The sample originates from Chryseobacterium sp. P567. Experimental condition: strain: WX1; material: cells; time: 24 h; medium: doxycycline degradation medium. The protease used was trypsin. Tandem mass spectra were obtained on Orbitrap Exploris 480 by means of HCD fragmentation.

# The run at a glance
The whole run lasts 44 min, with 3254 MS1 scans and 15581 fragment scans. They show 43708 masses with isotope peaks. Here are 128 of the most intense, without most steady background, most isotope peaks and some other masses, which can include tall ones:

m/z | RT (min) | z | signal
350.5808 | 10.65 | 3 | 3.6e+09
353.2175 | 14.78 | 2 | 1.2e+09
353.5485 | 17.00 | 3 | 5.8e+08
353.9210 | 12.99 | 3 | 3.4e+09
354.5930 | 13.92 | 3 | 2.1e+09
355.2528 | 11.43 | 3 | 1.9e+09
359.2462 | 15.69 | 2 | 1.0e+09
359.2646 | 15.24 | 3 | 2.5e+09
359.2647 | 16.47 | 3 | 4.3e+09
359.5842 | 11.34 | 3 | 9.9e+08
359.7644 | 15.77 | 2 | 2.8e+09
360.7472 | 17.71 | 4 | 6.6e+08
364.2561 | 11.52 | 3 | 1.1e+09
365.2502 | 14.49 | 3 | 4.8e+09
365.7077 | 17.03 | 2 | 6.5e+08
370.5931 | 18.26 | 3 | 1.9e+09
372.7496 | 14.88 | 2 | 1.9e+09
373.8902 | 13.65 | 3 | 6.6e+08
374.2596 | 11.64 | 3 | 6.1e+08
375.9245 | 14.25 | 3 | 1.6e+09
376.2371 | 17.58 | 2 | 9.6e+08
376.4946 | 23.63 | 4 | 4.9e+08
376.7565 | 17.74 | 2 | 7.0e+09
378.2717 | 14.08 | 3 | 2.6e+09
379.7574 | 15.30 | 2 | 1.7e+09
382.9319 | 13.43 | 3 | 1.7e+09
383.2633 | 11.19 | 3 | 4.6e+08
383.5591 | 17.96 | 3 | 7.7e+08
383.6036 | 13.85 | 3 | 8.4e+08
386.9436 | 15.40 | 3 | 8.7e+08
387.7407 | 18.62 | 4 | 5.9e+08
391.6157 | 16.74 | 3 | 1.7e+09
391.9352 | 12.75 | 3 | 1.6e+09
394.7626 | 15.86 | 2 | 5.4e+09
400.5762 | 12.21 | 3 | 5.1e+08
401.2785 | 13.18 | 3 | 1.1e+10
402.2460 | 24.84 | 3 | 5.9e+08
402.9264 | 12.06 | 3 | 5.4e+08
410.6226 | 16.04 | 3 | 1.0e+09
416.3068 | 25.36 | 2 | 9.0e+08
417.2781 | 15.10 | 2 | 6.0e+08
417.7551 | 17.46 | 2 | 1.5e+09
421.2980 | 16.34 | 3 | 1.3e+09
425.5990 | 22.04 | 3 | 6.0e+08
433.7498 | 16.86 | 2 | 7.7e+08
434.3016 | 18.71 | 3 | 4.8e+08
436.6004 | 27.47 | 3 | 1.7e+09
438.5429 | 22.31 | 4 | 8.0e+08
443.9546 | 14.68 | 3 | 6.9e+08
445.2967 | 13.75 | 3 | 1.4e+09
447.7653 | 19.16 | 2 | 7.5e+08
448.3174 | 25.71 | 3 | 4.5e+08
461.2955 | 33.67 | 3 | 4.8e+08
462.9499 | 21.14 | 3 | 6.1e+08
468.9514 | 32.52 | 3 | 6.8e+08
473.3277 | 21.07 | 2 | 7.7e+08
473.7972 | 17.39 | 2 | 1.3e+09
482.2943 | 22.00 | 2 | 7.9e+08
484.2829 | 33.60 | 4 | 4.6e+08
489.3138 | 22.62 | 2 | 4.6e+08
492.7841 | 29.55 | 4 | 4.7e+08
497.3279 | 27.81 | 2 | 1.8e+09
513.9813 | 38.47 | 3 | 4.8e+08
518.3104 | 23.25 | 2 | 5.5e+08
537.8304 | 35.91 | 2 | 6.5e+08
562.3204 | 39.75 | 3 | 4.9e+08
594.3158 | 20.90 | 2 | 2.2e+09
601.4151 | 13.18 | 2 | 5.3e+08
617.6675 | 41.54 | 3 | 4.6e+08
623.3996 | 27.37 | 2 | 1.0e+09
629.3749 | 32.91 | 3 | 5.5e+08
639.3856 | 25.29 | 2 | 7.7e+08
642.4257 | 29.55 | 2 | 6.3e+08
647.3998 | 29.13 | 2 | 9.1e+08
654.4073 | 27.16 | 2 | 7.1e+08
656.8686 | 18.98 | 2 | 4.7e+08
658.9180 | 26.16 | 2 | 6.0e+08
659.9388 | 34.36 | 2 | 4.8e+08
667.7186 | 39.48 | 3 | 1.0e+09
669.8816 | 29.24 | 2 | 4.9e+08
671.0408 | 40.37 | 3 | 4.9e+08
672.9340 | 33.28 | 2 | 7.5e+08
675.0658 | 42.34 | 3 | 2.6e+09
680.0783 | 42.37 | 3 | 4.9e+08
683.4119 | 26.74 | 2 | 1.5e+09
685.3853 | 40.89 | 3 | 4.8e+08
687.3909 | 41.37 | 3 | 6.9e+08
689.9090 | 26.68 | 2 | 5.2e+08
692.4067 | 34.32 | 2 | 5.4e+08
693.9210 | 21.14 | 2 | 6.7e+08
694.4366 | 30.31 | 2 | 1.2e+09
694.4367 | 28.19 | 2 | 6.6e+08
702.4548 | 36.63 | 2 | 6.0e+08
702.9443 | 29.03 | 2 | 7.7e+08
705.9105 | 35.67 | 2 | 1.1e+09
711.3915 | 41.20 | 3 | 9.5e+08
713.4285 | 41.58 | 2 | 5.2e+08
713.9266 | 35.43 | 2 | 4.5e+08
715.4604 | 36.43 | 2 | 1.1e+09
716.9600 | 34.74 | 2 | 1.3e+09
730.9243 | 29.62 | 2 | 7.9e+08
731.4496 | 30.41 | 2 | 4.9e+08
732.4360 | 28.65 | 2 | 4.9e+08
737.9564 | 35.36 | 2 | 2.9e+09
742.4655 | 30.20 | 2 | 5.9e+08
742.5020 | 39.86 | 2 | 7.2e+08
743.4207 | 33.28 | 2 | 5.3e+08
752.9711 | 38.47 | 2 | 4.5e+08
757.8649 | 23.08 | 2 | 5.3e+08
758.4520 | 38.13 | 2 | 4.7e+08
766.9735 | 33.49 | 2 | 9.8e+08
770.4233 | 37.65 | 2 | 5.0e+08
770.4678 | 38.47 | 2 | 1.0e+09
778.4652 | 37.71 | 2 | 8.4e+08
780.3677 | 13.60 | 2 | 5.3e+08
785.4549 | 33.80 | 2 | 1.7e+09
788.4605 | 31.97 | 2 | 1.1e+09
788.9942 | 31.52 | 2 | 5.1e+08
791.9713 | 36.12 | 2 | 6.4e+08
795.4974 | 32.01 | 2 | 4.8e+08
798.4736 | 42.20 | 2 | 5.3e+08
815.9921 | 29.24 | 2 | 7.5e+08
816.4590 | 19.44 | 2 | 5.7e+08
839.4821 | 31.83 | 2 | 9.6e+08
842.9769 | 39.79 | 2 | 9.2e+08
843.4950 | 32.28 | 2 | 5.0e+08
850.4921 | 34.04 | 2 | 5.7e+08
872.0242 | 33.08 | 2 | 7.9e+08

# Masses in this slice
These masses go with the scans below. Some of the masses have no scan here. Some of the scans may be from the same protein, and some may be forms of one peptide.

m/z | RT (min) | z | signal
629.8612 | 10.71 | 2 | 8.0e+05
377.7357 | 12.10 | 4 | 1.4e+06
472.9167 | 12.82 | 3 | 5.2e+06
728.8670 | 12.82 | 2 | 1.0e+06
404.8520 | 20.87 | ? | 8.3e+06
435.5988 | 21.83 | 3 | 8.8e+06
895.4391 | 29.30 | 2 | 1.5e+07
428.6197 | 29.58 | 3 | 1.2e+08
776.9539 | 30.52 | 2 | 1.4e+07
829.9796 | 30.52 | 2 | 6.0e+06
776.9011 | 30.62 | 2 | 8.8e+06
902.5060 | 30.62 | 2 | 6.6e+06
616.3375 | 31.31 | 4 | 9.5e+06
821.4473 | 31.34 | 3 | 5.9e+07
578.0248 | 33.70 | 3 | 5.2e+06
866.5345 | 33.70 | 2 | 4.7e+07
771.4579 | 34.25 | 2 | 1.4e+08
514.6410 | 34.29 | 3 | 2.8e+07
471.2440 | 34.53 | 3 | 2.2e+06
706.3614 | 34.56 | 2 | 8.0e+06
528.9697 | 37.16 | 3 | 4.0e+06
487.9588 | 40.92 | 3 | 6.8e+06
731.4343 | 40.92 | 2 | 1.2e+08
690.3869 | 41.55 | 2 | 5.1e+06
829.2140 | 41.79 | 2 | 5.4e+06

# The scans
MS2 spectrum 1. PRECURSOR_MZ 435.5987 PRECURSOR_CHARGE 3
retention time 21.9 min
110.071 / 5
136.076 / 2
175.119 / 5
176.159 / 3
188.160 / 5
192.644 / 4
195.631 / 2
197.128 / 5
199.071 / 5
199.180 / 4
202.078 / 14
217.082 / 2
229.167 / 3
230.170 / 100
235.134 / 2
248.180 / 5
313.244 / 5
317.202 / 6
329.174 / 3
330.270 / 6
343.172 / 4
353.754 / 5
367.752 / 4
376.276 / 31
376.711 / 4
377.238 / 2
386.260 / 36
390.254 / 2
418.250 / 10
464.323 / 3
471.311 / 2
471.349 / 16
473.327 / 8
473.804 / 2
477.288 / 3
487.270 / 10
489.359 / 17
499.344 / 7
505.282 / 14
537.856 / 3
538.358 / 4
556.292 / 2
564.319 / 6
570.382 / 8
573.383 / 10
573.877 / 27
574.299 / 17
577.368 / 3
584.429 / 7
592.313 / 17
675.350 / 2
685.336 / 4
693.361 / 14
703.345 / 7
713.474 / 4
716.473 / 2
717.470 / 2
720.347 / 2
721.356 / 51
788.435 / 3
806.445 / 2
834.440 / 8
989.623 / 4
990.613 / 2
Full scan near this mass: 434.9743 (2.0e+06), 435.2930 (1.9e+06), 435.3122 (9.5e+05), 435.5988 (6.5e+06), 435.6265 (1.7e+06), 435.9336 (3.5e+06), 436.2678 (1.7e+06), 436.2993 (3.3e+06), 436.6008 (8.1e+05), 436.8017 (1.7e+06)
Possible identities: unknown

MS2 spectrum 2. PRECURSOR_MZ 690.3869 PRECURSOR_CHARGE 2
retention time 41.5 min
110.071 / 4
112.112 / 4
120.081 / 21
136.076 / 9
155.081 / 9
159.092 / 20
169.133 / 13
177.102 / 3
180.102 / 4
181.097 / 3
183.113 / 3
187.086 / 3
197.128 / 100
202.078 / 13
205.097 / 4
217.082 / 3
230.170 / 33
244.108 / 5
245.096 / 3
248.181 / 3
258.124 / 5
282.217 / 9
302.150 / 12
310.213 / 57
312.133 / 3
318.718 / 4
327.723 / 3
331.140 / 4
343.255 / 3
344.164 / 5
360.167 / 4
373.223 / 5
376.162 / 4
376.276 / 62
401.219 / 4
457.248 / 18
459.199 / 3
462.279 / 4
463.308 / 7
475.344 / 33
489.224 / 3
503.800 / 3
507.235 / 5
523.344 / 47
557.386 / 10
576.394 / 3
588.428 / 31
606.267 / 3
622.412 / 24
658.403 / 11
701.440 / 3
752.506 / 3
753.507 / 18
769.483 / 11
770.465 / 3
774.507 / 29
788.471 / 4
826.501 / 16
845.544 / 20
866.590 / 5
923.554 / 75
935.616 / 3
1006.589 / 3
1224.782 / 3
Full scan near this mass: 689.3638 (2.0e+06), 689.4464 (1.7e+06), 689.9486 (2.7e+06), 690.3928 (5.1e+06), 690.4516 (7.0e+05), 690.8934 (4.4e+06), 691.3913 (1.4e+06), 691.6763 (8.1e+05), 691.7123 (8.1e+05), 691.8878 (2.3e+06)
Possible identities:
1. FGSGWAWLVK(tmt) (near certain, 99%)
Protein: Superoxide dismutase (EU348_17635, A0A411DRE6, Chryseobacterium indologenes)
Assigned peaks:
110.071 / 4 = none
112.112 / 4 = none
120.081 / 21 = imm F
136.076 / 9 = none
155.081 / 9 = none
159.092 / 20 = imm W
169.133 / 13 = none
177.102 / 3 = a2
180.102 / 4 = none
181.097 / 3 = none
183.113 / 3 = none
187.086 / 3 = b2-H2O
197.128 / 100 = none
202.078 / 13 = none
205.097 / 4 = b2
217.082 / 3 = none
230.170 / 33 = tag ion
244.108 / 5 = none
245.096 / 3 = none
248.181 / 3 = none
258.124 / 5 = none
282.217 / 9 = none
302.150 / 12 = none
310.213 / 57 = none
312.133 / 3 = none
318.718 / 4 = none
327.723 / 3 = none
331.140 / 4 = b4-H2O
343.255 / 3 = none
344.164 / 5 = none
360.167 / 4 = none
373.223 / 5 = none
376.162 / 4 = none
376.276 / 62 = y1
401.219 / 4 = none
457.248 / 18 = none
459.199 / 3 = none
462.279 / 4 = none
463.308 / 7 = none
475.344 / 33 = y2
489.224 / 3 = none
503.800 / 3 = none
507.235 / 5 = none
523.344 / 47 = none
557.386 / 10 = none
576.394 / 3 = none
588.428 / 31 = y3
606.267 / 3 = b6
622.412 / 24 = none
658.403 / 11 = none
701.440 / 3 = none
752.506 / 3 = none
753.507 / 18 = none
769.483 / 11 = none
770.465 / 3 = none
774.507 / 29 = y4
788.471 / 4 = none
826.501 / 16 = none
845.544 / 20 = y5
866.590 / 5 = none
923.554 / 75 = none
935.616 / 3 = none
1006.589 / 3 = none
1224.782 / 3 = none

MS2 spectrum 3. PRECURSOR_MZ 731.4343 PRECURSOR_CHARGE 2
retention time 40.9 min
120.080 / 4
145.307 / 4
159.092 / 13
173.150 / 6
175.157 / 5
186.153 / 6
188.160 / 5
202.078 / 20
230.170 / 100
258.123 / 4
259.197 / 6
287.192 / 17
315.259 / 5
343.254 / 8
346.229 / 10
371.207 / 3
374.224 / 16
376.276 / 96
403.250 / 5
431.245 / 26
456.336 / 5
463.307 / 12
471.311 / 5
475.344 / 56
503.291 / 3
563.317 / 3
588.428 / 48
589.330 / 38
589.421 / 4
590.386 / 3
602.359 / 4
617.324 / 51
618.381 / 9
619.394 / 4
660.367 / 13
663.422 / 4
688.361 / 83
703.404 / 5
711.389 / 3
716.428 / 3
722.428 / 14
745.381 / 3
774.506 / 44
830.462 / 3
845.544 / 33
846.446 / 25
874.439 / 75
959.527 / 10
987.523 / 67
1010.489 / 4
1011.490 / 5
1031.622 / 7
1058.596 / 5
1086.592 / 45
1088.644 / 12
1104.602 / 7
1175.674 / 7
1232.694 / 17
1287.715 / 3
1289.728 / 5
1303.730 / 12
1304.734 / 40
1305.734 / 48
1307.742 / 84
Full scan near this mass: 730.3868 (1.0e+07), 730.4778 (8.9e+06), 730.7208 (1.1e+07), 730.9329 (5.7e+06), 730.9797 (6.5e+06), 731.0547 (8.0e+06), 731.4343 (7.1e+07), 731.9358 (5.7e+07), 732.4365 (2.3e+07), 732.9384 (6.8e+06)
Against scan 2, this peptide measures about 82.09 Da heavier. Recurring here: that scan's y1, y2, y3, y4 and y5. Moved by the same mass: scan 2's b2 to 287.19 (b1 here), b6 to 688.36 (b5 here).
Possible identities:
1. (tmt)-GSGWAWLVK(tmt) (near certain, 99%)
Protein: Superoxide dismutase (EU348_17635, A0A411DRE6, Chryseobacterium indologenes)
Assigned peaks:
120.080 / 4 = none
145.307 / 4 = none
159.092 / 13 = imm W
173.150 / 6 = none
175.157 / 5 = none
186.153 / 6 = none
188.160 / 5 = none
202.078 / 20 = none
230.170 / 100 = tag ion
258.123 / 4 = int WA
259.197 / 6 = a1
287.192 / 17 = b1
315.259 / 5 = none
343.254 / 8 = none
346.229 / 10 = a2
371.207 / 3 = int AWL
374.224 / 16 = b2
376.276 / 96 = y1
403.250 / 5 = a3
431.245 / 26 = b3
456.336 / 5 = none
463.307 / 12 = none
471.311 / 5 = none
475.344 / 56 = y2
503.291 / 3 = none
563.317 / 3 = none
588.428 / 48 = y3
589.330 / 38 = a4
589.421 / 4 = none
590.386 / 3 = none
602.359 / 4 = none
617.324 / 51 = b4
618.381 / 9 = none
619.394 / 4 = none
660.367 / 13 = a5
663.422 / 4 = none
688.361 / 83 = b5
703.404 / 5 = none
711.389 / 3 = none
716.428 / 3 = none
722.428 / 14 = p-H2O++
745.381 / 3 = none
774.506 / 44 = y4
830.462 / 3 = none
845.544 / 33 = y5
846.446 / 25 = a6
874.439 / 75 = b6
959.527 / 10 = a7
987.523 / 67 = b7
1010.489 / 4 = none
1011.490 / 5 = none
1031.622 / 7 = y6
1058.596 / 5 = a8
1086.592 / 45 = b8
1088.644 / 12 = y7
1104.602 / 7 = none
1175.674 / 7 = y8
1232.694 / 17 = none
1287.715 / 3 = none
1289.728 / 5 = none
1303.730 / 12 = none
1304.734 / 40 = none
1305.734 / 48 = none
1307.742 / 84 = none

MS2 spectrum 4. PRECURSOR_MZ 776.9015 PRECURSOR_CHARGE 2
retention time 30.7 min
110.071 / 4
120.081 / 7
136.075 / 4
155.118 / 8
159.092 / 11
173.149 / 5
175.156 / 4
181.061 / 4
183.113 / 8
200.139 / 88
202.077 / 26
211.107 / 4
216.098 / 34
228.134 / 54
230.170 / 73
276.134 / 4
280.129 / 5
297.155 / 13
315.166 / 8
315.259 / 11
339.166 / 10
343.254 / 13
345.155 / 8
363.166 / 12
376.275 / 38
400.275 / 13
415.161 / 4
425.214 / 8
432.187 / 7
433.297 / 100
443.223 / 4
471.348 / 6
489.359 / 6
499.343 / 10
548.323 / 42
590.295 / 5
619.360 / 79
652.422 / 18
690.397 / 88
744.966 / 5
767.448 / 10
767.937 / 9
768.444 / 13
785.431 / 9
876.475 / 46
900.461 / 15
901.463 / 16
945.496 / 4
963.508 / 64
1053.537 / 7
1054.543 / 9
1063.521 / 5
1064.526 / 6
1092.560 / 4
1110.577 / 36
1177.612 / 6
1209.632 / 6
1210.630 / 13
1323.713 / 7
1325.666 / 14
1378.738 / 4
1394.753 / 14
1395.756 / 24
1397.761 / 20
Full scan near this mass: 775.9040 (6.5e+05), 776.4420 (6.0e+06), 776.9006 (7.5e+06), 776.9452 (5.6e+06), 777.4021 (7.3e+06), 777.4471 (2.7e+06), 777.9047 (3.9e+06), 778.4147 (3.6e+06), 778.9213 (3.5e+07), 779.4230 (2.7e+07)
Possible identities:
1. NISQFSWAADGK(tmt) (near certain, 99%)
Protein: S9 family peptidase (EU348_13910, A0A411DPE0, Chryseobacterium indologenes)
Assigned peaks:
110.071 / 4 = none
120.081 / 7 = imm F
136.075 / 4 = none
155.118 / 8 = none
159.092 / 11 = imm W
173.149 / 5 = none
175.156 / 4 = none
181.061 / 4 = none
183.113 / 8 = none
200.139 / 88 = a2
202.077 / 26 = none
211.107 / 4 = b2-NH3
216.098 / 34 = int SQ
228.134 / 54 = b2
230.170 / 73 = tag ion
276.134 / 4 = int QF
280.129 / 5 = none
297.155 / 13 = b3-H2O
315.166 / 8 = b3
315.259 / 11 = none
339.166 / 10 = none
343.254 / 13 = none
345.155 / 8 = int SWA
363.166 / 12 = int SQF
376.275 / 38 = y1
400.275 / 13 = none
415.161 / 4 = none
425.214 / 8 = b4-H2O
432.187 / 7 = none
433.297 / 100 = y2
443.223 / 4 = b4
471.348 / 6 = none
489.359 / 6 = none
499.343 / 10 = none
548.323 / 42 = y3
590.295 / 5 = b5
619.360 / 79 = y4
652.422 / 18 = none
690.397 / 88 = y5
744.966 / 5 = none
767.448 / 10 = none
767.937 / 9 = none
768.444 / 13 = none
785.431 / 9 = none
876.475 / 46 = y6
900.461 / 15 = none
901.463 / 16 = none
945.496 / 4 = y7-H2O
963.508 / 64 = y7
1053.537 / 7 = none
1054.543 / 9 = none
1063.521 / 5 = none
1064.526 / 6 = none
1092.560 / 4 = y8-H2O
1110.577 / 36 = y8
1177.612 / 6 = none
1209.632 / 6 = none
1210.630 / 13 = none
1323.713 / 7 = none
1325.666 / 14 = y10
1378.738 / 4 = none
1394.753 / 14 = none
1395.756 / 24 = none
1397.761 / 20 = none

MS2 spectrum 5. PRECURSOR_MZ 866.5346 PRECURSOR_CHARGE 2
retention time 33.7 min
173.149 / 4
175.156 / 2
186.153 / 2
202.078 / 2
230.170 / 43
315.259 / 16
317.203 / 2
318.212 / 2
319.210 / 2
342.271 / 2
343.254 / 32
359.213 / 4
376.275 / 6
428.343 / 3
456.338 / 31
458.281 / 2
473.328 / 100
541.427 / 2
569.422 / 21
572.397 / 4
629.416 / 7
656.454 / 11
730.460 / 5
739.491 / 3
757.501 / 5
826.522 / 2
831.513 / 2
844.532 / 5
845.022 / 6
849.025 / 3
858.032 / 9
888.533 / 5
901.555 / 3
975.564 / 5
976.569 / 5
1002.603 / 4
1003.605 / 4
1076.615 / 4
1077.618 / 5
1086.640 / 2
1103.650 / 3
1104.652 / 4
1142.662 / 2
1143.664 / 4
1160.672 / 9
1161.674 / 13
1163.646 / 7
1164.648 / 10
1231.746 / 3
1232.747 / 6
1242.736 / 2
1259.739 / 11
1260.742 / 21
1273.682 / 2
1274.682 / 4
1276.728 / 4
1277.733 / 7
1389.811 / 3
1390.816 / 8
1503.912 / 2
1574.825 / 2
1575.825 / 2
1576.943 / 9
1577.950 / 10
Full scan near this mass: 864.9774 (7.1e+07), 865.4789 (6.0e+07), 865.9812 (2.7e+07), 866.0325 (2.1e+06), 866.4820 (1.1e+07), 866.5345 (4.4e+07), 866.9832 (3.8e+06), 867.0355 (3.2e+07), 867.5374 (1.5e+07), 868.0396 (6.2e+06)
Possible identities:
1. (tmt)-ILLSTSGTTGVPK(tmt) (near certain, 99%)
Protein: Long-chain fatty acid--CoA ligase (EU348_10520, A0A411DMK1, Chryseobacterium indologenes)
Assigned peaks:
173.149 / 4 = none
175.156 / 2 = none
186.153 / 2 = none
202.078 / 2 = none
230.170 / 43 = tag ion
315.259 / 16 = a1
317.203 / 2 = none
318.212 / 2 = none
319.210 / 2 = none
342.271 / 2 = none
343.254 / 32 = b1
359.213 / 4 = none
376.275 / 6 = y1
428.343 / 3 = a2
456.338 / 31 = b2
458.281 / 2 = none
473.328 / 100 = y2
541.427 / 2 = a3
569.422 / 21 = b3
572.397 / 4 = y3
629.416 / 7 = y4
656.454 / 11 = b4
730.460 / 5 = y5
739.491 / 3 = b5-H2O
757.501 / 5 = b5
826.522 / 2 = b6-H2O
831.513 / 2 = y6
844.532 / 5 = b6
845.022 / 6 = none
849.025 / 3 = none
858.032 / 9 = none
888.533 / 5 = y7
901.555 / 3 = b7
975.564 / 5 = y8
976.569 / 5 = y8 isotope
1002.603 / 4 = b8
1003.605 / 4 = b8 isotope
1076.615 / 4 = y9
1077.618 / 5 = y9 isotope
1086.640 / 2 = none
1103.650 / 3 = b9
1104.652 / 4 = b9 isotope
1142.662 / 2 = b10-H2O
1143.664 / 4 = none
1160.672 / 9 = b10
1161.674 / 13 = none
1163.646 / 7 = y10
1164.648 / 10 = none
1231.746 / 3 = a11
1232.747 / 6 = none
1242.736 / 2 = none
1259.739 / 11 = b11
1260.742 / 21 = none
1273.682 / 2 = none
1274.682 / 4 = none
1276.728 / 4 = y11
1277.733 / 7 = none
1389.811 / 3 = y12
1390.816 / 8 = none
1503.912 / 2 = none
1574.825 / 2 = none
1575.825 / 2 = none
1576.943 / 9 = none
1577.950 / 10 = none

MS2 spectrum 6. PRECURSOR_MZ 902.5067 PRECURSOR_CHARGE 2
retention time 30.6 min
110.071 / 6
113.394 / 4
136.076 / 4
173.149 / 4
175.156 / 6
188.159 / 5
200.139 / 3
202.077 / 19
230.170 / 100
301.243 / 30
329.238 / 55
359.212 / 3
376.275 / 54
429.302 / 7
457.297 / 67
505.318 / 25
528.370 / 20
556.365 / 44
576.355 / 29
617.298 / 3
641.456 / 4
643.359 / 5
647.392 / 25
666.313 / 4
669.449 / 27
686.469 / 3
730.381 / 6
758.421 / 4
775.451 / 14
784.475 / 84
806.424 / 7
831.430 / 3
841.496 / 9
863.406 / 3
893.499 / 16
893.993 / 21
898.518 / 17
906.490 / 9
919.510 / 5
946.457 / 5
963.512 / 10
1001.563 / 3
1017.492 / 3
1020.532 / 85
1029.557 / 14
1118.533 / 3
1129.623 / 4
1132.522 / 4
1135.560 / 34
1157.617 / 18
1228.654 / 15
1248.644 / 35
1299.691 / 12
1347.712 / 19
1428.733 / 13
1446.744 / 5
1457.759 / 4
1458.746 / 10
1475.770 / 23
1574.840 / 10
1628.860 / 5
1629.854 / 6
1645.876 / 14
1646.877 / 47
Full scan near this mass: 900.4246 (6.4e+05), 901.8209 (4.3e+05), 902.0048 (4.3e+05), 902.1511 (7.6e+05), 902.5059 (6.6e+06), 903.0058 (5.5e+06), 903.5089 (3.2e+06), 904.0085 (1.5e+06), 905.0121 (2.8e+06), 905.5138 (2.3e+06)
Possible identities:
1. (tmt)-VQVLDGGMQAAEK(tmt) (near certain, 99%)
Protein: Sulfurtransferase (EU348_18675, A0A411DRU8, Chryseobacterium indologenes)
Assigned peaks:
110.071 / 6 = none
113.394 / 4 = none
136.076 / 4 = none
173.149 / 4 = none
175.156 / 6 = none
188.159 / 5 = none
200.139 / 3 = none
202.077 / 19 = none
230.170 / 100 = tag ion
301.243 / 30 = a1
329.238 / 55 = b1
359.212 / 3 = none
376.275 / 54 = y1
429.302 / 7 = a2
457.297 / 67 = b2
505.318 / 25 = y2
528.370 / 20 = a3
556.365 / 44 = b3
576.355 / 29 = y3
617.298 / 3 = none
641.456 / 4 = a4
643.359 / 5 = none
647.392 / 25 = y4
666.313 / 4 = none
669.449 / 27 = b4
686.469 / 3 = none
730.381 / 6 = none
758.421 / 4 = y5-NH3
775.451 / 14 = y5
784.475 / 84 = b5
806.424 / 7 = none
831.430 / 3 = none
841.496 / 9 = b6
863.406 / 3 = none
893.499 / 16 = p-H2O++
893.993 / 21 = p-NH3++
898.518 / 17 = b7
906.490 / 9 = y6
919.510 / 5 = none
946.457 / 5 = none
963.512 / 10 = y7
1001.563 / 3 = a8
1017.492 / 3 = none
1020.532 / 85 = y8
1029.557 / 14 = b8
1118.533 / 3 = y9-NH3
1129.623 / 4 = a9
1132.522 / 4 = none
1135.560 / 34 = y9
1157.617 / 18 = b9
1228.654 / 15 = b10
1248.644 / 35 = y10
1299.691 / 12 = b11
1347.712 / 19 = y11
1428.733 / 13 = b12
1446.744 / 5 = none
1457.759 / 4 = y12-H2O
1458.746 / 10 = y12-NH3
1475.770 / 23 = y12
1574.840 / 10 = none
1628.860 / 5 = none
1629.854 / 6 = none
1645.876 / 14 = none
1646.877 / 47 = none

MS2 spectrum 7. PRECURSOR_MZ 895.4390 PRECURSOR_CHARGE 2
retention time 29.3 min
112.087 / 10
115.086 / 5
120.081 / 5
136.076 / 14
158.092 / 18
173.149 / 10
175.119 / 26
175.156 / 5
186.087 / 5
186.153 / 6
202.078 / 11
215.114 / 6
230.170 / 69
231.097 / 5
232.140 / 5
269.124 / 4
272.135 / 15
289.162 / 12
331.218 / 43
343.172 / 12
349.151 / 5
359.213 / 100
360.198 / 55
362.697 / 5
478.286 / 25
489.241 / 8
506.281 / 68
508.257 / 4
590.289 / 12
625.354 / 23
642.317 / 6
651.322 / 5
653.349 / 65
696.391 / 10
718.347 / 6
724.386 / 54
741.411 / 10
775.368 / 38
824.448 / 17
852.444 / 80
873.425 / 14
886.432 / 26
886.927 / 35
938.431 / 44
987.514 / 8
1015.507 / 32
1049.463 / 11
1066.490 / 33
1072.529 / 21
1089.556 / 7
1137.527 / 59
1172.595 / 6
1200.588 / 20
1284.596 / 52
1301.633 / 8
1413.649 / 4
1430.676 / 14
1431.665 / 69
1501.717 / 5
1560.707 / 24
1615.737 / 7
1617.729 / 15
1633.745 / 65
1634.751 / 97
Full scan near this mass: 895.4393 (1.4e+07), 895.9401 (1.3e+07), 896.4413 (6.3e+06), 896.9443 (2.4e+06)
Possible identities:
1. (tmt)-EFFAQYGQTEAGGR (near certain, 99%)
Protein: Long-chain fatty acid--CoA ligase (EU348_10520, A0A411DMK1, Chryseobacterium indologenes)
Assigned peaks:
112.087 / 10 = imm R-NH3
115.086 / 5 = none
120.081 / 5 = imm F
136.076 / 14 = imm Y
158.092 / 18 = y1-NH3
173.149 / 10 = none
175.119 / 26 = y1
175.156 / 5 = none
186.087 / 5 = int GQ
186.153 / 6 = none
202.078 / 11 = none
215.114 / 6 = y2-NH3
230.170 / 69 = tag ion
231.097 / 5 = int TE
232.140 / 5 = y2
269.124 / 4 = none
272.135 / 15 = y3-NH3
289.162 / 12 = y3
331.218 / 43 = a1
343.172 / 12 = y4-NH3
349.151 / 5 = int QYG
359.213 / 100 = b1
360.198 / 55 = y4
362.697 / 5 = none
478.286 / 25 = a2
489.241 / 8 = y5
506.281 / 68 = b2
508.257 / 4 = none
590.289 / 12 = y6
625.354 / 23 = a3
642.317 / 6 = none
651.322 / 5 = none
653.349 / 65 = b3
696.391 / 10 = a4
718.347 / 6 = y7
724.386 / 54 = b4
741.411 / 10 = none
775.368 / 38 = y8
824.448 / 17 = a5
852.444 / 80 = b5
873.425 / 14 = none
886.432 / 26 = p-H2O++
886.927 / 35 = p-NH3++
938.431 / 44 = y9
987.514 / 8 = a6
1015.507 / 32 = b6
1049.463 / 11 = y10-NH3
1066.490 / 33 = y10
1072.529 / 21 = b7
1089.556 / 7 = none
1137.527 / 59 = y11
1172.595 / 6 = a8
1200.588 / 20 = b8
1284.596 / 52 = y12
1301.633 / 8 = b9
1413.649 / 4 = b10-NH3
1430.676 / 14 = b10
1431.665 / 69 = y13
1501.717 / 5 = b11
1560.707 / 24 = none
1615.737 / 7 = none
1617.729 / 15 = none
1633.745 / 65 = none
1634.751 / 97 = none

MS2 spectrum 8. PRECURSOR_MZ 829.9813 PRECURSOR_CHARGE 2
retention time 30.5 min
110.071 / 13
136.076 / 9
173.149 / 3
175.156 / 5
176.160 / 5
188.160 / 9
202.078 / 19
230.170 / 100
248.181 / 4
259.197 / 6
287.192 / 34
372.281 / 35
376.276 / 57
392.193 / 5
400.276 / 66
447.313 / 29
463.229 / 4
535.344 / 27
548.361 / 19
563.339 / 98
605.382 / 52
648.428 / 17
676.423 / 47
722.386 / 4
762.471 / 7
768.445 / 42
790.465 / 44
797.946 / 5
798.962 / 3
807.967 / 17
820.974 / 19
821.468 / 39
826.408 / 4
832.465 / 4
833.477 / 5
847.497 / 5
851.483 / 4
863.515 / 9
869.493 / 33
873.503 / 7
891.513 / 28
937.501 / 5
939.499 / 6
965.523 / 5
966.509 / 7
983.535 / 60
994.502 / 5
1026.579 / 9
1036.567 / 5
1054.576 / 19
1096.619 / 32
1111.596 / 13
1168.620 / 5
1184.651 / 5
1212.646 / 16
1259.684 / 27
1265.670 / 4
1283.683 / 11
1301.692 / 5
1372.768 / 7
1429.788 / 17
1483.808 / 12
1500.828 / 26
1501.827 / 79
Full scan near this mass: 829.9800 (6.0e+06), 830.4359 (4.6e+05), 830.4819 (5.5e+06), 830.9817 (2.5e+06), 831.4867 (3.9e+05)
Possible identities:
1. (tmt)-GLYINTYGTAK(tmt) (near certain, 99%)
Protein: S-adenosylmethionine synthase (metK, A0A411DNV9, Chryseobacterium indologenes)
Assigned peaks:
110.071 / 13 = none
136.076 / 9 = imm Y
173.149 / 3 = none
175.156 / 5 = none
176.160 / 5 = none
188.160 / 9 = none
202.078 / 19 = none
230.170 / 100 = tag ion
248.181 / 4 = none
259.197 / 6 = a1
287.192 / 34 = b1
372.281 / 35 = a2
376.276 / 57 = y1
392.193 / 5 = none
400.276 / 66 = b2
447.313 / 29 = y2
463.229 / 4 = none
535.344 / 27 = a3
548.361 / 19 = y3
563.339 / 98 = b3
605.382 / 52 = y4
648.428 / 17 = a4
676.423 / 47 = b4
722.386 / 4 = none
762.471 / 7 = a5
768.445 / 42 = y5
790.465 / 44 = b5
797.946 / 5 = none
798.962 / 3 = none
807.967 / 17 = none
820.974 / 19 = p-H2O++
821.468 / 39 = p-NH3++
826.408 / 4 = none
832.465 / 4 = none
833.477 / 5 = none
847.497 / 5 = none
851.483 / 4 = y6-H2O
863.515 / 9 = a6
869.493 / 33 = y6
873.503 / 7 = b6-H2O
891.513 / 28 = b6
937.501 / 5 = none
939.499 / 6 = none
965.523 / 5 = y7-H2O
966.509 / 7 = y7-NH3
983.535 / 60 = y7
994.502 / 5 = none
1026.579 / 9 = a7
1036.567 / 5 = b7-H2O
1054.576 / 19 = b7
1096.619 / 32 = y8
1111.596 / 13 = b8
1168.620 / 5 = none
1184.651 / 5 = a9
1212.646 / 16 = b9
1259.684 / 27 = y9
1265.670 / 4 = b10-H2O
1283.683 / 11 = b10
1301.692 / 5 = none
1372.768 / 7 = y10
1429.788 / 17 = none
1483.808 / 12 = none
1500.828 / 26 = none
1501.827 / 79 = none

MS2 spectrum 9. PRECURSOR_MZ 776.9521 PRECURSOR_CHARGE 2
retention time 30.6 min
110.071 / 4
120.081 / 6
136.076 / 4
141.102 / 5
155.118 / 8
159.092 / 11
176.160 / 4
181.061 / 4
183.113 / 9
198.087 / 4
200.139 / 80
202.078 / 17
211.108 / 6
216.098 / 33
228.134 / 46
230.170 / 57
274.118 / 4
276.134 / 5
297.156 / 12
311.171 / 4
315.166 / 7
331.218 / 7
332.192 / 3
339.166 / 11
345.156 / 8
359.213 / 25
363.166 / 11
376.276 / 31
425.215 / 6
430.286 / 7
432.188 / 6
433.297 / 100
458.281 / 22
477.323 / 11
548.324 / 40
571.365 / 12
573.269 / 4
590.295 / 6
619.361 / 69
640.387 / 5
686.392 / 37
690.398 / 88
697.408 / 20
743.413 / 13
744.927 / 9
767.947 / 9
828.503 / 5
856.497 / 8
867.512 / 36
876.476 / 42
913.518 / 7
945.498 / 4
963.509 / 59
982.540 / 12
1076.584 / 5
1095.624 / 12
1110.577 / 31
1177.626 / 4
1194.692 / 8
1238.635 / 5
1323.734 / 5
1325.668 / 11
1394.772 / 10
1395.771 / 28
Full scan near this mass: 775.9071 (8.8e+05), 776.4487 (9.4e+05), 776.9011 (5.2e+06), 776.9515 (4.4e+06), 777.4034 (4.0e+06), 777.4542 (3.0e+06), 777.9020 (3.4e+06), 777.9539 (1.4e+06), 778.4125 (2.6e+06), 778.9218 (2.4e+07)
Possible identities:
1. (tmt)-EVIN(deam)GIGYTK(tmt) (near certain, 99%)
Protein: S-adenosylmethionine synthase (metK, A0A411DNV9, Chryseobacterium indologenes)
Assigned peaks:
110.071 / 4 = none
120.081 / 6 = none
136.076 / 4 = imm Y
141.102 / 5 = none
155.118 / 8 = none
159.092 / 11 = none
176.160 / 4 = none
181.061 / 4 = none
183.113 / 9 = none
198.087 / 4 = none
200.139 / 80 = none
202.078 / 17 = none
211.108 / 6 = none
216.098 / 33 = none
228.134 / 46 = int GIG
230.170 / 57 = tag ion
274.118 / 4 = none
276.134 / 5 = none
297.156 / 12 = none
311.171 / 4 = none
315.166 / 7 = none
331.218 / 7 = a1
332.192 / 3 = none
339.166 / 11 = none
345.156 / 8 = none
359.213 / 25 = b1
363.166 / 11 = none
376.276 / 31 = y1
425.215 / 6 = none
430.286 / 7 = a2
432.188 / 6 = none
433.297 / 100 = none
458.281 / 22 = b2
477.323 / 11 = y2
548.324 / 40 = none
571.365 / 12 = b3
573.269 / 4 = none
590.295 / 6 = none
619.361 / 69 = none
640.387 / 5 = y3
686.392 / 37 = b4
690.398 / 88 = none
697.408 / 20 = y4
743.413 / 13 = b5
744.927 / 9 = none
767.947 / 9 = p-H2O++
828.503 / 5 = a6
856.497 / 8 = b6
867.512 / 36 = y6
876.476 / 42 = none
913.518 / 7 = b7
945.498 / 4 = none
963.509 / 59 = none
982.540 / 12 = y7
1076.584 / 5 = b8
1095.624 / 12 = y8
1110.577 / 31 = none
1177.626 / 4 = b9
1194.692 / 8 = y9
1238.635 / 5 = none
1323.734 / 5 = none
1325.668 / 11 = none
1394.772 / 10 = none
1395.771 / 28 = none

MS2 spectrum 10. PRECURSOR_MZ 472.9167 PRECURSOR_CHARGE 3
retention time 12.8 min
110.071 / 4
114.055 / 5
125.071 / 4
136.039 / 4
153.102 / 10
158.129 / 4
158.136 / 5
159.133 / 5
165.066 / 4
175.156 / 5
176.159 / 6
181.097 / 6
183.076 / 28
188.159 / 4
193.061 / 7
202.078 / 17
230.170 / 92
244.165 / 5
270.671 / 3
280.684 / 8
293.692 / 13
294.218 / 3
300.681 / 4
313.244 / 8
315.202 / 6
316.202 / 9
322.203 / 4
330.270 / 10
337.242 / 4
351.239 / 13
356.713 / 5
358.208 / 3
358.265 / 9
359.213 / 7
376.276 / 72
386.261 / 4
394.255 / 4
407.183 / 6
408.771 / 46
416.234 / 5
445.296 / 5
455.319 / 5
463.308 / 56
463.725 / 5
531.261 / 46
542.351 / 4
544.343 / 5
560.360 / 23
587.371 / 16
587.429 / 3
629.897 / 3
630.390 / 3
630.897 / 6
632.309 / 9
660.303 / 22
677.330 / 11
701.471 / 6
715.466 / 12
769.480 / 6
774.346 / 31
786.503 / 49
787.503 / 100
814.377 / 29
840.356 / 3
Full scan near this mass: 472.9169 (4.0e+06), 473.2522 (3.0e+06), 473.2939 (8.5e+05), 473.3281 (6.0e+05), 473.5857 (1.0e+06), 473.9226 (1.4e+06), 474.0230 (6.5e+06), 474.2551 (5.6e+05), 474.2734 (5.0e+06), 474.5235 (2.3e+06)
Possible identities:
1. (tmt)-EGDENT(-h2o)PSK(tmt) (very likely, 90%)
Protein: Gliding motility protein GldM (EU348_15010, A0A411DQ30, Chryseobacterium indologenes)
Assigned peaks:
110.071 / 4 = none
114.055 / 5 = none
125.071 / 4 = none
136.039 / 4 = none
153.102 / 10 = none
158.129 / 4 = none
158.136 / 5 = none
159.133 / 5 = none
165.066 / 4 = none
175.156 / 5 = none
176.159 / 6 = none
181.097 / 6 = none
183.076 / 28 = none
188.159 / 4 = none
193.061 / 7 = none
202.078 / 17 = none
230.170 / 92 = tag ion
244.165 / 5 = none
270.671 / 3 = none
280.684 / 8 = y3++
293.692 / 13 = none
294.218 / 3 = none
300.681 / 4 = none
313.244 / 8 = none
315.202 / 6 = none
316.202 / 9 = none
322.203 / 4 = y4++
330.270 / 10 = none
337.242 / 4 = none
351.239 / 13 = none
356.713 / 5 = none
358.208 / 3 = none
358.265 / 9 = y1-H2O
359.213 / 7 = b1
376.276 / 72 = y1
386.261 / 4 = none
394.255 / 4 = none
407.183 / 6 = none
408.771 / 46 = none
416.234 / 5 = b2
445.296 / 5 = y2-H2O
455.319 / 5 = none
463.308 / 56 = y2
463.725 / 5 = none
531.261 / 46 = b3
542.351 / 4 = y3-H2O
544.343 / 5 = none
560.360 / 23 = y3
587.371 / 16 = none
587.429 / 3 = none
629.897 / 3 = none
630.390 / 3 = none
630.897 / 6 = none
632.309 / 9 = a4
660.303 / 22 = b4
677.330 / 11 = none
701.471 / 6 = none
715.466 / 12 = none
769.480 / 6 = none
774.346 / 31 = b5
786.503 / 49 = none
787.503 / 100 = none
814.377 / 29 = none
840.356 / 3 = b6-NH3

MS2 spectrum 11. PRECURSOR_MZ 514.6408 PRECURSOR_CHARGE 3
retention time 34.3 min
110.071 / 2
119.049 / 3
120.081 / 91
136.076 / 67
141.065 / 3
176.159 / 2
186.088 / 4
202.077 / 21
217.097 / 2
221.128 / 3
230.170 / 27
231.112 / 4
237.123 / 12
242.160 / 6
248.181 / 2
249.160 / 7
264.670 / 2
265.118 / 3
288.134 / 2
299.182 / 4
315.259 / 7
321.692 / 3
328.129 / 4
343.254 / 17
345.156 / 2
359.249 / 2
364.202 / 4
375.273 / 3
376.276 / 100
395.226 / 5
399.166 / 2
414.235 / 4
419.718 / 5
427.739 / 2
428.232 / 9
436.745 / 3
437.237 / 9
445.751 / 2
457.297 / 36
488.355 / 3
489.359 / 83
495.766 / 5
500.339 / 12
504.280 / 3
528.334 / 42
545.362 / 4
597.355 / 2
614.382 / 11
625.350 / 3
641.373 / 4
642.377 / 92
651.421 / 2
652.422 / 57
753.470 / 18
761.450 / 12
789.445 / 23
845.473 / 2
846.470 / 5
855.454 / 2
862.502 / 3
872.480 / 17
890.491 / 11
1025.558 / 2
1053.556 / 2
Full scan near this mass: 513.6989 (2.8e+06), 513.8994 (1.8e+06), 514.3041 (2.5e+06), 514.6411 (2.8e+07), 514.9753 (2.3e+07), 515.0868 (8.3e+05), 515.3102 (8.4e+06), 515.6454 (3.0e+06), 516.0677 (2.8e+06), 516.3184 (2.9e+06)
Possible identities:
1. (tmt)-INANFTYIK(tmt) (near certain, 99%)
Protein: Efflux RND transporter periplasmic adaptor subunit (EU348_18565, A0A411DRV0, Chryseobacterium indologenes)
Assigned peaks:
110.071 / 2 = none
119.049 / 3 = none
120.081 / 91 = imm F
136.076 / 67 = imm Y
141.065 / 3 = none
176.159 / 2 = none
186.088 / 4 = int NA
202.077 / 21 = none
217.097 / 2 = none
221.128 / 3 = none
230.170 / 27 = tag ion
231.112 / 4 = none
237.123 / 12 = int TY-CO
242.160 / 6 = none
248.181 / 2 = none
249.160 / 7 = none
264.670 / 2 = none
265.118 / 3 = int TY
288.134 / 2 = none
299.182 / 4 = none
315.259 / 7 = a1
321.692 / 3 = none
328.129 / 4 = none
343.254 / 17 = b1
345.156 / 2 = none
359.249 / 2 = y1-NH3
364.202 / 4 = none
375.273 / 3 = none
376.276 / 100 = y1
395.226 / 5 = none
399.166 / 2 = none
414.235 / 4 = none
419.718 / 5 = none
427.739 / 2 = none
428.232 / 9 = none
436.745 / 3 = none
437.237 / 9 = none
445.751 / 2 = none
457.297 / 36 = b2
488.355 / 3 = none
489.359 / 83 = y2
495.766 / 5 = none
500.339 / 12 = a3
504.280 / 3 = none
528.334 / 42 = b3
545.362 / 4 = none
597.355 / 2 = none
614.382 / 11 = a4
625.350 / 3 = b4-NH3
641.373 / 4 = none
642.377 / 92 = b4
651.421 / 2 = none
652.422 / 57 = y3
753.470 / 18 = y4
761.450 / 12 = a5
789.445 / 23 = b5
845.473 / 2 = none
846.470 / 5 = none
855.454 / 2 = none
862.502 / 3 = a6
872.480 / 17 = b6-H2O
890.491 / 11 = b6
1025.558 / 2 = a7
1053.556 / 2 = b7

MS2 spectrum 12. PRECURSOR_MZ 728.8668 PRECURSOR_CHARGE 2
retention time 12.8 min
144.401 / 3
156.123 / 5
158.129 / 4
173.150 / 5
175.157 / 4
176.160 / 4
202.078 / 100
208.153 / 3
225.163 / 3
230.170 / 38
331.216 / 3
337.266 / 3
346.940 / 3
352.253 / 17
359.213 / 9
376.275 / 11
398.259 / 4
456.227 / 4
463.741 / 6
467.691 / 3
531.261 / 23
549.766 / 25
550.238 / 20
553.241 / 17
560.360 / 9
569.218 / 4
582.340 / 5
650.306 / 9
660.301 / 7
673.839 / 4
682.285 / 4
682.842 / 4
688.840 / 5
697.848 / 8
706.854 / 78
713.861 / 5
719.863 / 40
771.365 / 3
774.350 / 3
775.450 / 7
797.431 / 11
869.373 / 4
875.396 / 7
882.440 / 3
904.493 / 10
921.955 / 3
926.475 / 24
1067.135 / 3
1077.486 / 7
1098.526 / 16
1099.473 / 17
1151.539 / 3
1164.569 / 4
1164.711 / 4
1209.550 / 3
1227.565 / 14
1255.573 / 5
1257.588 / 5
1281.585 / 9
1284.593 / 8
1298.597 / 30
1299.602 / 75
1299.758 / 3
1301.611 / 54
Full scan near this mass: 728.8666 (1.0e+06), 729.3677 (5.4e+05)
Possible identities: no peptide assigned

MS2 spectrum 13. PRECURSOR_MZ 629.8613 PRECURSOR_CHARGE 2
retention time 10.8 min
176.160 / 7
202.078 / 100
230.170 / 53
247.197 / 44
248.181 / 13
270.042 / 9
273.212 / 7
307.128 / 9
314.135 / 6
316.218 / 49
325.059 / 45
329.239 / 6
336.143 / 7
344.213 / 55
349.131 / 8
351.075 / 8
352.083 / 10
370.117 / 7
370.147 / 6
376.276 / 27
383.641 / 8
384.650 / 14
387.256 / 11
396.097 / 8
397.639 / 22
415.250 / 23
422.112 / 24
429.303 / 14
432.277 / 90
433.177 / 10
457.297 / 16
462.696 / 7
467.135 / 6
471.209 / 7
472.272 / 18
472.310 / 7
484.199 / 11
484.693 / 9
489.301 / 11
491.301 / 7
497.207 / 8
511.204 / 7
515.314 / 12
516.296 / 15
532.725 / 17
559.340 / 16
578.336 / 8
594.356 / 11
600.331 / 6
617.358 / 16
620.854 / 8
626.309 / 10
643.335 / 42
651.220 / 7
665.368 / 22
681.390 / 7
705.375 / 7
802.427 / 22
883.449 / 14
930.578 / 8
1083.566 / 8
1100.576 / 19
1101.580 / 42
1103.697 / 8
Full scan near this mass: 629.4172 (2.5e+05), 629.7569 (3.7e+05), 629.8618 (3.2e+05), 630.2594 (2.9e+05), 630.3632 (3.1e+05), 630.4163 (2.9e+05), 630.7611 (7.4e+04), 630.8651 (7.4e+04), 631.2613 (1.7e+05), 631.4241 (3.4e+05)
Possible identities:
1. (tmt)-NIHSSDK(tmt) (near certain, 99%)
Protein: Nucleotidyltransferase family protein (AOB46_09800, A0A0N0ZVP6, Chryseobacterium indologenes)
Assigned peaks:
176.160 / 7 = none
202.078 / 100 = none
230.170 / 53 = tag ion
247.197 / 44 = none
248.181 / 13 = none
270.042 / 9 = none
273.212 / 7 = none
307.128 / 9 = none
314.135 / 6 = none
316.218 / 49 = a1
325.059 / 45 = none
329.239 / 6 = none
336.143 / 7 = none
344.213 / 55 = b1
349.131 / 8 = none
351.075 / 8 = none
352.083 / 10 = none
370.117 / 7 = none
370.147 / 6 = none
376.276 / 27 = y1
383.641 / 8 = none
384.650 / 14 = none
387.256 / 11 = none
396.097 / 8 = none
397.639 / 22 = none
415.250 / 23 = none
422.112 / 24 = none
429.303 / 14 = a2
432.277 / 90 = none
433.177 / 10 = none
457.297 / 16 = b2
462.696 / 7 = none
467.135 / 6 = none
471.209 / 7 = none
472.272 / 18 = none
472.310 / 7 = none
484.199 / 11 = none
484.693 / 9 = none
489.301 / 11 = none
491.301 / 7 = y2
497.207 / 8 = none
511.204 / 7 = none
515.314 / 12 = none
516.296 / 15 = none
532.725 / 17 = none
559.340 / 16 = none
578.336 / 8 = y3
594.356 / 11 = b3
600.331 / 6 = none
617.358 / 16 = none
620.854 / 8 = p-H2O++
626.309 / 10 = none
643.335 / 42 = none
651.220 / 7 = none
665.368 / 22 = y4
681.390 / 7 = b4
705.375 / 7 = none
802.427 / 22 = y5
883.449 / 14 = b6
930.578 / 8 = none
1083.566 / 8 = none
1100.576 / 19 = none
1101.580 / 42 = none
1103.697 / 8 = none

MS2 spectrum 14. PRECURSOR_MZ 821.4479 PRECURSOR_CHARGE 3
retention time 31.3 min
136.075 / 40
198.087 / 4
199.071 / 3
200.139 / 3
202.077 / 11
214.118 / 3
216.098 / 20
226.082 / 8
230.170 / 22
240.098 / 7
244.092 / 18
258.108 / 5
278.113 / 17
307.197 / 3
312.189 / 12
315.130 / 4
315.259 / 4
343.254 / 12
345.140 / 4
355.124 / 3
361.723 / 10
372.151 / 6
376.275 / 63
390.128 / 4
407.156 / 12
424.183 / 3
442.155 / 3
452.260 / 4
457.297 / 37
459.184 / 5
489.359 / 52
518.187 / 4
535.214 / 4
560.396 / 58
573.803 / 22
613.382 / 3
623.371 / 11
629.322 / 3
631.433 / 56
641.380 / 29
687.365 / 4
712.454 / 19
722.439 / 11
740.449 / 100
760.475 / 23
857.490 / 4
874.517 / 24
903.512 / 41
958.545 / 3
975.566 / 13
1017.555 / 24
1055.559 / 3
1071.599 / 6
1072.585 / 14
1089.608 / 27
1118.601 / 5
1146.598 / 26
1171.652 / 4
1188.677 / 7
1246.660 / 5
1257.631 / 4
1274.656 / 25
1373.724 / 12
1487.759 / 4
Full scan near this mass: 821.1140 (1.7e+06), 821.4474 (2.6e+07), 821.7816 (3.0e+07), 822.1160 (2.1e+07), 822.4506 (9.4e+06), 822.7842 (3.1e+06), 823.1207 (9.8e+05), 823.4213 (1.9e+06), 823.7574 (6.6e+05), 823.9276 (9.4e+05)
Possible identities:
1. (tmt)-INPSVYNEQVNTNEAALK(tmt) (near certain, 99%)
Protein: Efflux RND transporter periplasmic adaptor subunit (EU348_18565, A0A411DRV0, Chryseobacterium indologenes)
Assigned peaks:
136.075 / 40 = imm Y
198.087 / 4 = int NT-H2O
199.071 / 3 = none
200.139 / 3 = none
202.077 / 11 = none
214.118 / 3 = int VN
216.098 / 20 = int NT
226.082 / 8 = int NE-H2O
230.170 / 22 = tag ion
240.098 / 7 = int EQ-H2O
244.092 / 18 = int NE
258.108 / 5 = int EQ
278.113 / 17 = int YN
307.197 / 3 = none
312.189 / 12 = none
315.130 / 4 = int NEA
315.259 / 4 = a1
343.254 / 12 = b1
345.140 / 4 = int TNE
355.124 / 3 = none
361.723 / 10 = none
372.151 / 6 = int NEQ
376.275 / 63 = y1
390.128 / 4 = none
407.156 / 12 = int YNE
424.183 / 3 = none
442.155 / 3 = none
452.260 / 4 = none
457.297 / 37 = b2
459.184 / 5 = int NTNE
489.359 / 52 = y2
518.187 / 4 = none
535.214 / 4 = int YNEQ
560.396 / 58 = y3
573.803 / 22 = none
613.382 / 3 = a4
623.371 / 11 = b4-H2O
629.322 / 3 = none
631.433 / 56 = y4
641.380 / 29 = b4
687.365 / 4 = none
712.454 / 19 = a5
722.439 / 11 = b5-H2O
740.449 / 100 = b5
760.475 / 23 = y5
857.490 / 4 = y6-NH3
874.517 / 24 = y6
903.512 / 41 = b6
958.545 / 3 = y7-NH3
975.566 / 13 = y7
1017.555 / 24 = b7
1055.559 / 3 = none
1071.599 / 6 = y8-H2O
1072.585 / 14 = y8-NH3
1089.608 / 27 = y8
1118.601 / 5 = a8
1146.598 / 26 = b8
1171.652 / 4 = y9-NH3
1188.677 / 7 = y9
1246.660 / 5 = a9
1257.631 / 4 = b9-NH3
1274.656 / 25 = b9
1373.724 / 12 = b10
1487.759 / 4 = b11

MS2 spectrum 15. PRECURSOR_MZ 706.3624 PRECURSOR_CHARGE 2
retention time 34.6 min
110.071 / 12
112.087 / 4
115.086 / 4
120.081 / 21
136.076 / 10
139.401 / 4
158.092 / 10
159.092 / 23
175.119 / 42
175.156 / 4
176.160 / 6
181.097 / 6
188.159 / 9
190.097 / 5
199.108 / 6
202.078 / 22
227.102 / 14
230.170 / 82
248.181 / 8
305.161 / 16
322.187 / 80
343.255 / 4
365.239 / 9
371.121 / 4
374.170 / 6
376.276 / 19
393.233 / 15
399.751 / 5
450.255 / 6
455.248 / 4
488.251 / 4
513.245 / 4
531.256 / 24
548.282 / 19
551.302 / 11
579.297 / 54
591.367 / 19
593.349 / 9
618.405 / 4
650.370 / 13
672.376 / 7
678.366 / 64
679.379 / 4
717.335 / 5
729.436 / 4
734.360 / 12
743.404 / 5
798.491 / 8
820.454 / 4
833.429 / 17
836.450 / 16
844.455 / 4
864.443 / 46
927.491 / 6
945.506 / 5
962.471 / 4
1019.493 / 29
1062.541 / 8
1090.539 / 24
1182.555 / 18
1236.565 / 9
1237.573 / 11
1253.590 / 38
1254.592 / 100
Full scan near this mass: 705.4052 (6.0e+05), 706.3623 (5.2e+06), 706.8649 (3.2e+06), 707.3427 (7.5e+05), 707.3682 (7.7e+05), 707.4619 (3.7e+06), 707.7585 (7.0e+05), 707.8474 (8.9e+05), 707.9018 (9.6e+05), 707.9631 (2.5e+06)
Possible identities:
1. (tmt)-YGEVWPEFR (near certain, 99%)
Protein: Nucleotidyltransferase family protein (AOB46_09800, A0A0N0ZVP6, Chryseobacterium indologenes)
Assigned peaks:
110.071 / 12 = none
112.087 / 4 = imm R-NH3
115.086 / 4 = none
120.081 / 21 = imm F
136.076 / 10 = imm Y
139.401 / 4 = none
158.092 / 10 = y1-NH3
159.092 / 23 = imm W
175.119 / 42 = y1
175.156 / 4 = none
176.160 / 6 = none
181.097 / 6 = none
188.159 / 9 = none
190.097 / 5 = none
199.108 / 6 = int PE-CO
202.078 / 22 = none
227.102 / 14 = int PE
230.170 / 82 = tag ion
248.181 / 8 = none
305.161 / 16 = y2-NH3
322.187 / 80 = y2
343.255 / 4 = none
365.239 / 9 = a1
371.121 / 4 = none
374.170 / 6 = int PEF
376.276 / 19 = none
393.233 / 15 = b1
399.751 / 5 = none
450.255 / 6 = b2
455.248 / 4 = none
488.251 / 4 = none
513.245 / 4 = none
531.256 / 24 = y4-NH3
548.282 / 19 = y4
551.302 / 11 = a3
579.297 / 54 = b3
591.367 / 19 = none
593.349 / 9 = none
618.405 / 4 = none
650.370 / 13 = a4
672.376 / 7 = none
678.366 / 64 = b4
679.379 / 4 = none
717.335 / 5 = y5-NH3
729.436 / 4 = none
734.360 / 12 = y5
743.404 / 5 = none
798.491 / 8 = none
820.454 / 4 = none
833.429 / 17 = y6
836.450 / 16 = a5
844.455 / 4 = none
864.443 / 46 = b5
927.491 / 6 = none
945.506 / 5 = none
962.471 / 4 = y7
1019.493 / 29 = y8
1062.541 / 8 = a7
1090.539 / 24 = b7
1182.555 / 18 = none
1236.565 / 9 = none
1237.573 / 11 = none
1253.590 / 38 = none
1254.592 / 100 = none

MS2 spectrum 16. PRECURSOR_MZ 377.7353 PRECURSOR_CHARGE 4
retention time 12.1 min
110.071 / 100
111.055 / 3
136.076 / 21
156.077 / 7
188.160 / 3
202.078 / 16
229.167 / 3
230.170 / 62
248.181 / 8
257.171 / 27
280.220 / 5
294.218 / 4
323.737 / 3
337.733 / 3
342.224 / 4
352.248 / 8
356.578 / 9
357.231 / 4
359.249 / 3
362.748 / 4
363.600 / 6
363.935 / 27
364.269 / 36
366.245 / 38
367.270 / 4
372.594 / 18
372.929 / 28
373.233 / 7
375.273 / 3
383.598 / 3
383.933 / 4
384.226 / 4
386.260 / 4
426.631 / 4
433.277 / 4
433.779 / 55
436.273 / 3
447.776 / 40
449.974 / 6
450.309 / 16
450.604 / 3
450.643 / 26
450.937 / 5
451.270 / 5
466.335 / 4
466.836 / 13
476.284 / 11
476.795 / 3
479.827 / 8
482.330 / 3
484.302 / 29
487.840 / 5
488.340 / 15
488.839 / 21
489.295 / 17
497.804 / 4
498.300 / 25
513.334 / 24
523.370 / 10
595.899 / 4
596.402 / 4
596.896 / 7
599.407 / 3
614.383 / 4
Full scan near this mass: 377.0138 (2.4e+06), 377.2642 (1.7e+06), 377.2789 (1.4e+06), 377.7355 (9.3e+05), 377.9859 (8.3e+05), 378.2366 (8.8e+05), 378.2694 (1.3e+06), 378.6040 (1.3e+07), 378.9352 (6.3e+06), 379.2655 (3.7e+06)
Possible identities:
1. (tmt)-K(tmt)SGYTHK(tmt) (very likely, 90%)
Protein: Magnesium chelatase (EU348_07425, A0A411DKW5, Chryseobacterium indologenes)
Assigned peaks:
110.071 / 100 = imm H
111.055 / 3 = none
136.076 / 21 = imm Y
156.077 / 7 = none
188.160 / 3 = none
202.078 / 16 = none
229.167 / 3 = none
230.170 / 62 = tag ion
248.181 / 8 = none
257.171 / 27 = y2++
280.220 / 5 = none
294.218 / 4 = b1++
323.737 / 3 = none
337.733 / 3 = b2++
342.224 / 4 = none
352.248 / 8 = none
356.578 / 9 = none
357.231 / 4 = none
359.249 / 3 = y1-NH3
362.748 / 4 = none
363.600 / 6 = none
363.935 / 27 = none
364.269 / 36 = none
366.245 / 38 = b3++
367.270 / 4 = none
372.594 / 18 = none
372.929 / 28 = none
373.233 / 7 = p-H2O++++
375.273 / 3 = none
383.598 / 3 = none
383.933 / 4 = none
384.226 / 4 = none
386.260 / 4 = none
426.631 / 4 = none
433.277 / 4 = none
433.779 / 55 = none
436.273 / 3 = none
447.776 / 40 = b4++
449.974 / 6 = none
450.309 / 16 = none
450.604 / 3 = none
450.643 / 26 = none
450.937 / 5 = none
451.270 / 5 = none
466.335 / 4 = none
466.836 / 13 = none
476.284 / 11 = none
476.795 / 3 = none
479.827 / 8 = none
482.330 / 3 = none
484.302 / 29 = none
487.840 / 5 = none
488.340 / 15 = none
488.839 / 21 = none
489.295 / 17 = b5-H2O++
497.804 / 4 = none
498.300 / 25 = b5++
513.334 / 24 = y2
523.370 / 10 = none
595.899 / 4 = none
596.402 / 4 = none
596.896 / 7 = none
599.407 / 3 = none
614.383 / 4 = y3

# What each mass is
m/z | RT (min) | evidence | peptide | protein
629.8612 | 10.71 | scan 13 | (tmt)-NIHSSDK(tmt) | Nucleotidyltransferase family protein (A0A0N0ZVP6)
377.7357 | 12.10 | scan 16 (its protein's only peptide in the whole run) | (tmt)-K(tmt)SGYTHK(tmt) | Magnesium chelatase (A0A411DKW5) (rests on one peptide)
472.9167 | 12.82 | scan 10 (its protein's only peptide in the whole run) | (tmt)-EGDENT(-h2o)PSK(tmt) | Gliding motility protein GldM (A0A411DQ30) (rests on one peptide)
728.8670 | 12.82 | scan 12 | unlabelled | -
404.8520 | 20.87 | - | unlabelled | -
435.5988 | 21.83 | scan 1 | unlabelled | -
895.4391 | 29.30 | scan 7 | (tmt)-EFFAQYGQTEAGGR | Long-chain fatty acid--CoA ligase (A0A411DMK1)
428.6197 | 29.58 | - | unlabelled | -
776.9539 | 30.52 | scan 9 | (tmt)-EVIN(deam)GIGYTK(tmt) | metK
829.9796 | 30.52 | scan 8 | (tmt)-GLYINTYGTAK(tmt) | metK
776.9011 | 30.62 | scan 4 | NISQFSWAADGK(tmt) | S9 family peptidase (A0A411DPE0)
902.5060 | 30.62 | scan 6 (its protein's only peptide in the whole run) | (tmt)-VQVLDGGMQAAEK(tmt) | Sulfurtransferase (A0A411DRU8) (rests on one peptide)
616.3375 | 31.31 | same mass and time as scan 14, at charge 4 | (tmt)-INPSVYNEQVNTNEAALK(tmt) | Efflux RND transporter periplasmic adaptor subunit (A0A411DRV0)
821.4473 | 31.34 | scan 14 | (tmt)-INPSVYNEQVNTNEAALK(tmt) | Efflux RND transporter periplasmic adaptor subunit (A0A411DRV0)
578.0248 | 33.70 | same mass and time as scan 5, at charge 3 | (tmt)-ILLSTSGTTGVPK(tmt) | Long-chain fatty acid--CoA ligase (A0A411DMK1)
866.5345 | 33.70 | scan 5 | (tmt)-ILLSTSGTTGVPK(tmt) | Long-chain fatty acid--CoA ligase (A0A411DMK1)
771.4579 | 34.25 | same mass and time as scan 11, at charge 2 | (tmt)-INANFTYIK(tmt) | Efflux RND transporter periplasmic adaptor subunit (A0A411DRV0)
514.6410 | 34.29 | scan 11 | (tmt)-INANFTYIK(tmt) | Efflux RND transporter periplasmic adaptor subunit (A0A411DRV0)
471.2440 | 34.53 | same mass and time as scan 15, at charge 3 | (tmt)-YGEVWPEFR | Nucleotidyltransferase family protein (A0A0N0ZVP6)
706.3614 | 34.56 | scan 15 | (tmt)-YGEVWPEFR | Nucleotidyltransferase family protein (A0A0N0ZVP6)
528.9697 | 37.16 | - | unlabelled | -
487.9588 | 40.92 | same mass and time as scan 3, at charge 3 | (tmt)-GSGWAWLVK(tmt) | Superoxide dismutase (A0A411DRE6)
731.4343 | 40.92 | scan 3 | (tmt)-GSGWAWLVK(tmt) | Superoxide dismutase (A0A411DRE6)
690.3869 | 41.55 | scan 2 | FGSGWAWLVK(tmt) | Superoxide dismutase (A0A411DRE6)
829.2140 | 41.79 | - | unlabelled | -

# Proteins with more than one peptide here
- Scans 2 and 3: 2 peptides of Superoxide dismutase (EU348_17635, A0A411DRE6, Chryseobacterium indologenes). These scans cover residues 120-129 of its 198 residues.
- Scans 5 and 7: 2 peptides of Long-chain fatty acid--CoA ligase (EU348_10520, A0A411DMK1, Chryseobacterium indologenes). These scans cover residues 131-143 and 271-284 of its 462 residues.
- Scans 8 and 9: 2 peptides of S-adenosylmethionine synthase (metK, A0A411DNV9, Chryseobacterium indologenes). These scans cover residues 70-79 and 329-339 of its 426 residues.
- Scans 11 and 14: 2 peptides of Efflux RND transporter periplasmic adaptor subunit (EU348_18565, A0A411DRV0, Chryseobacterium indologenes). These scans cover residues 95-112 and 168-176 of its 373 residues.
- Scans 13 and 15: 2 peptides of Nucleotidyltransferase family protein (AOB46_09800, A0A0N0ZVP6, Chryseobacterium indologenes). These scans cover residues 10-18 and 147-153 of its 181 residues.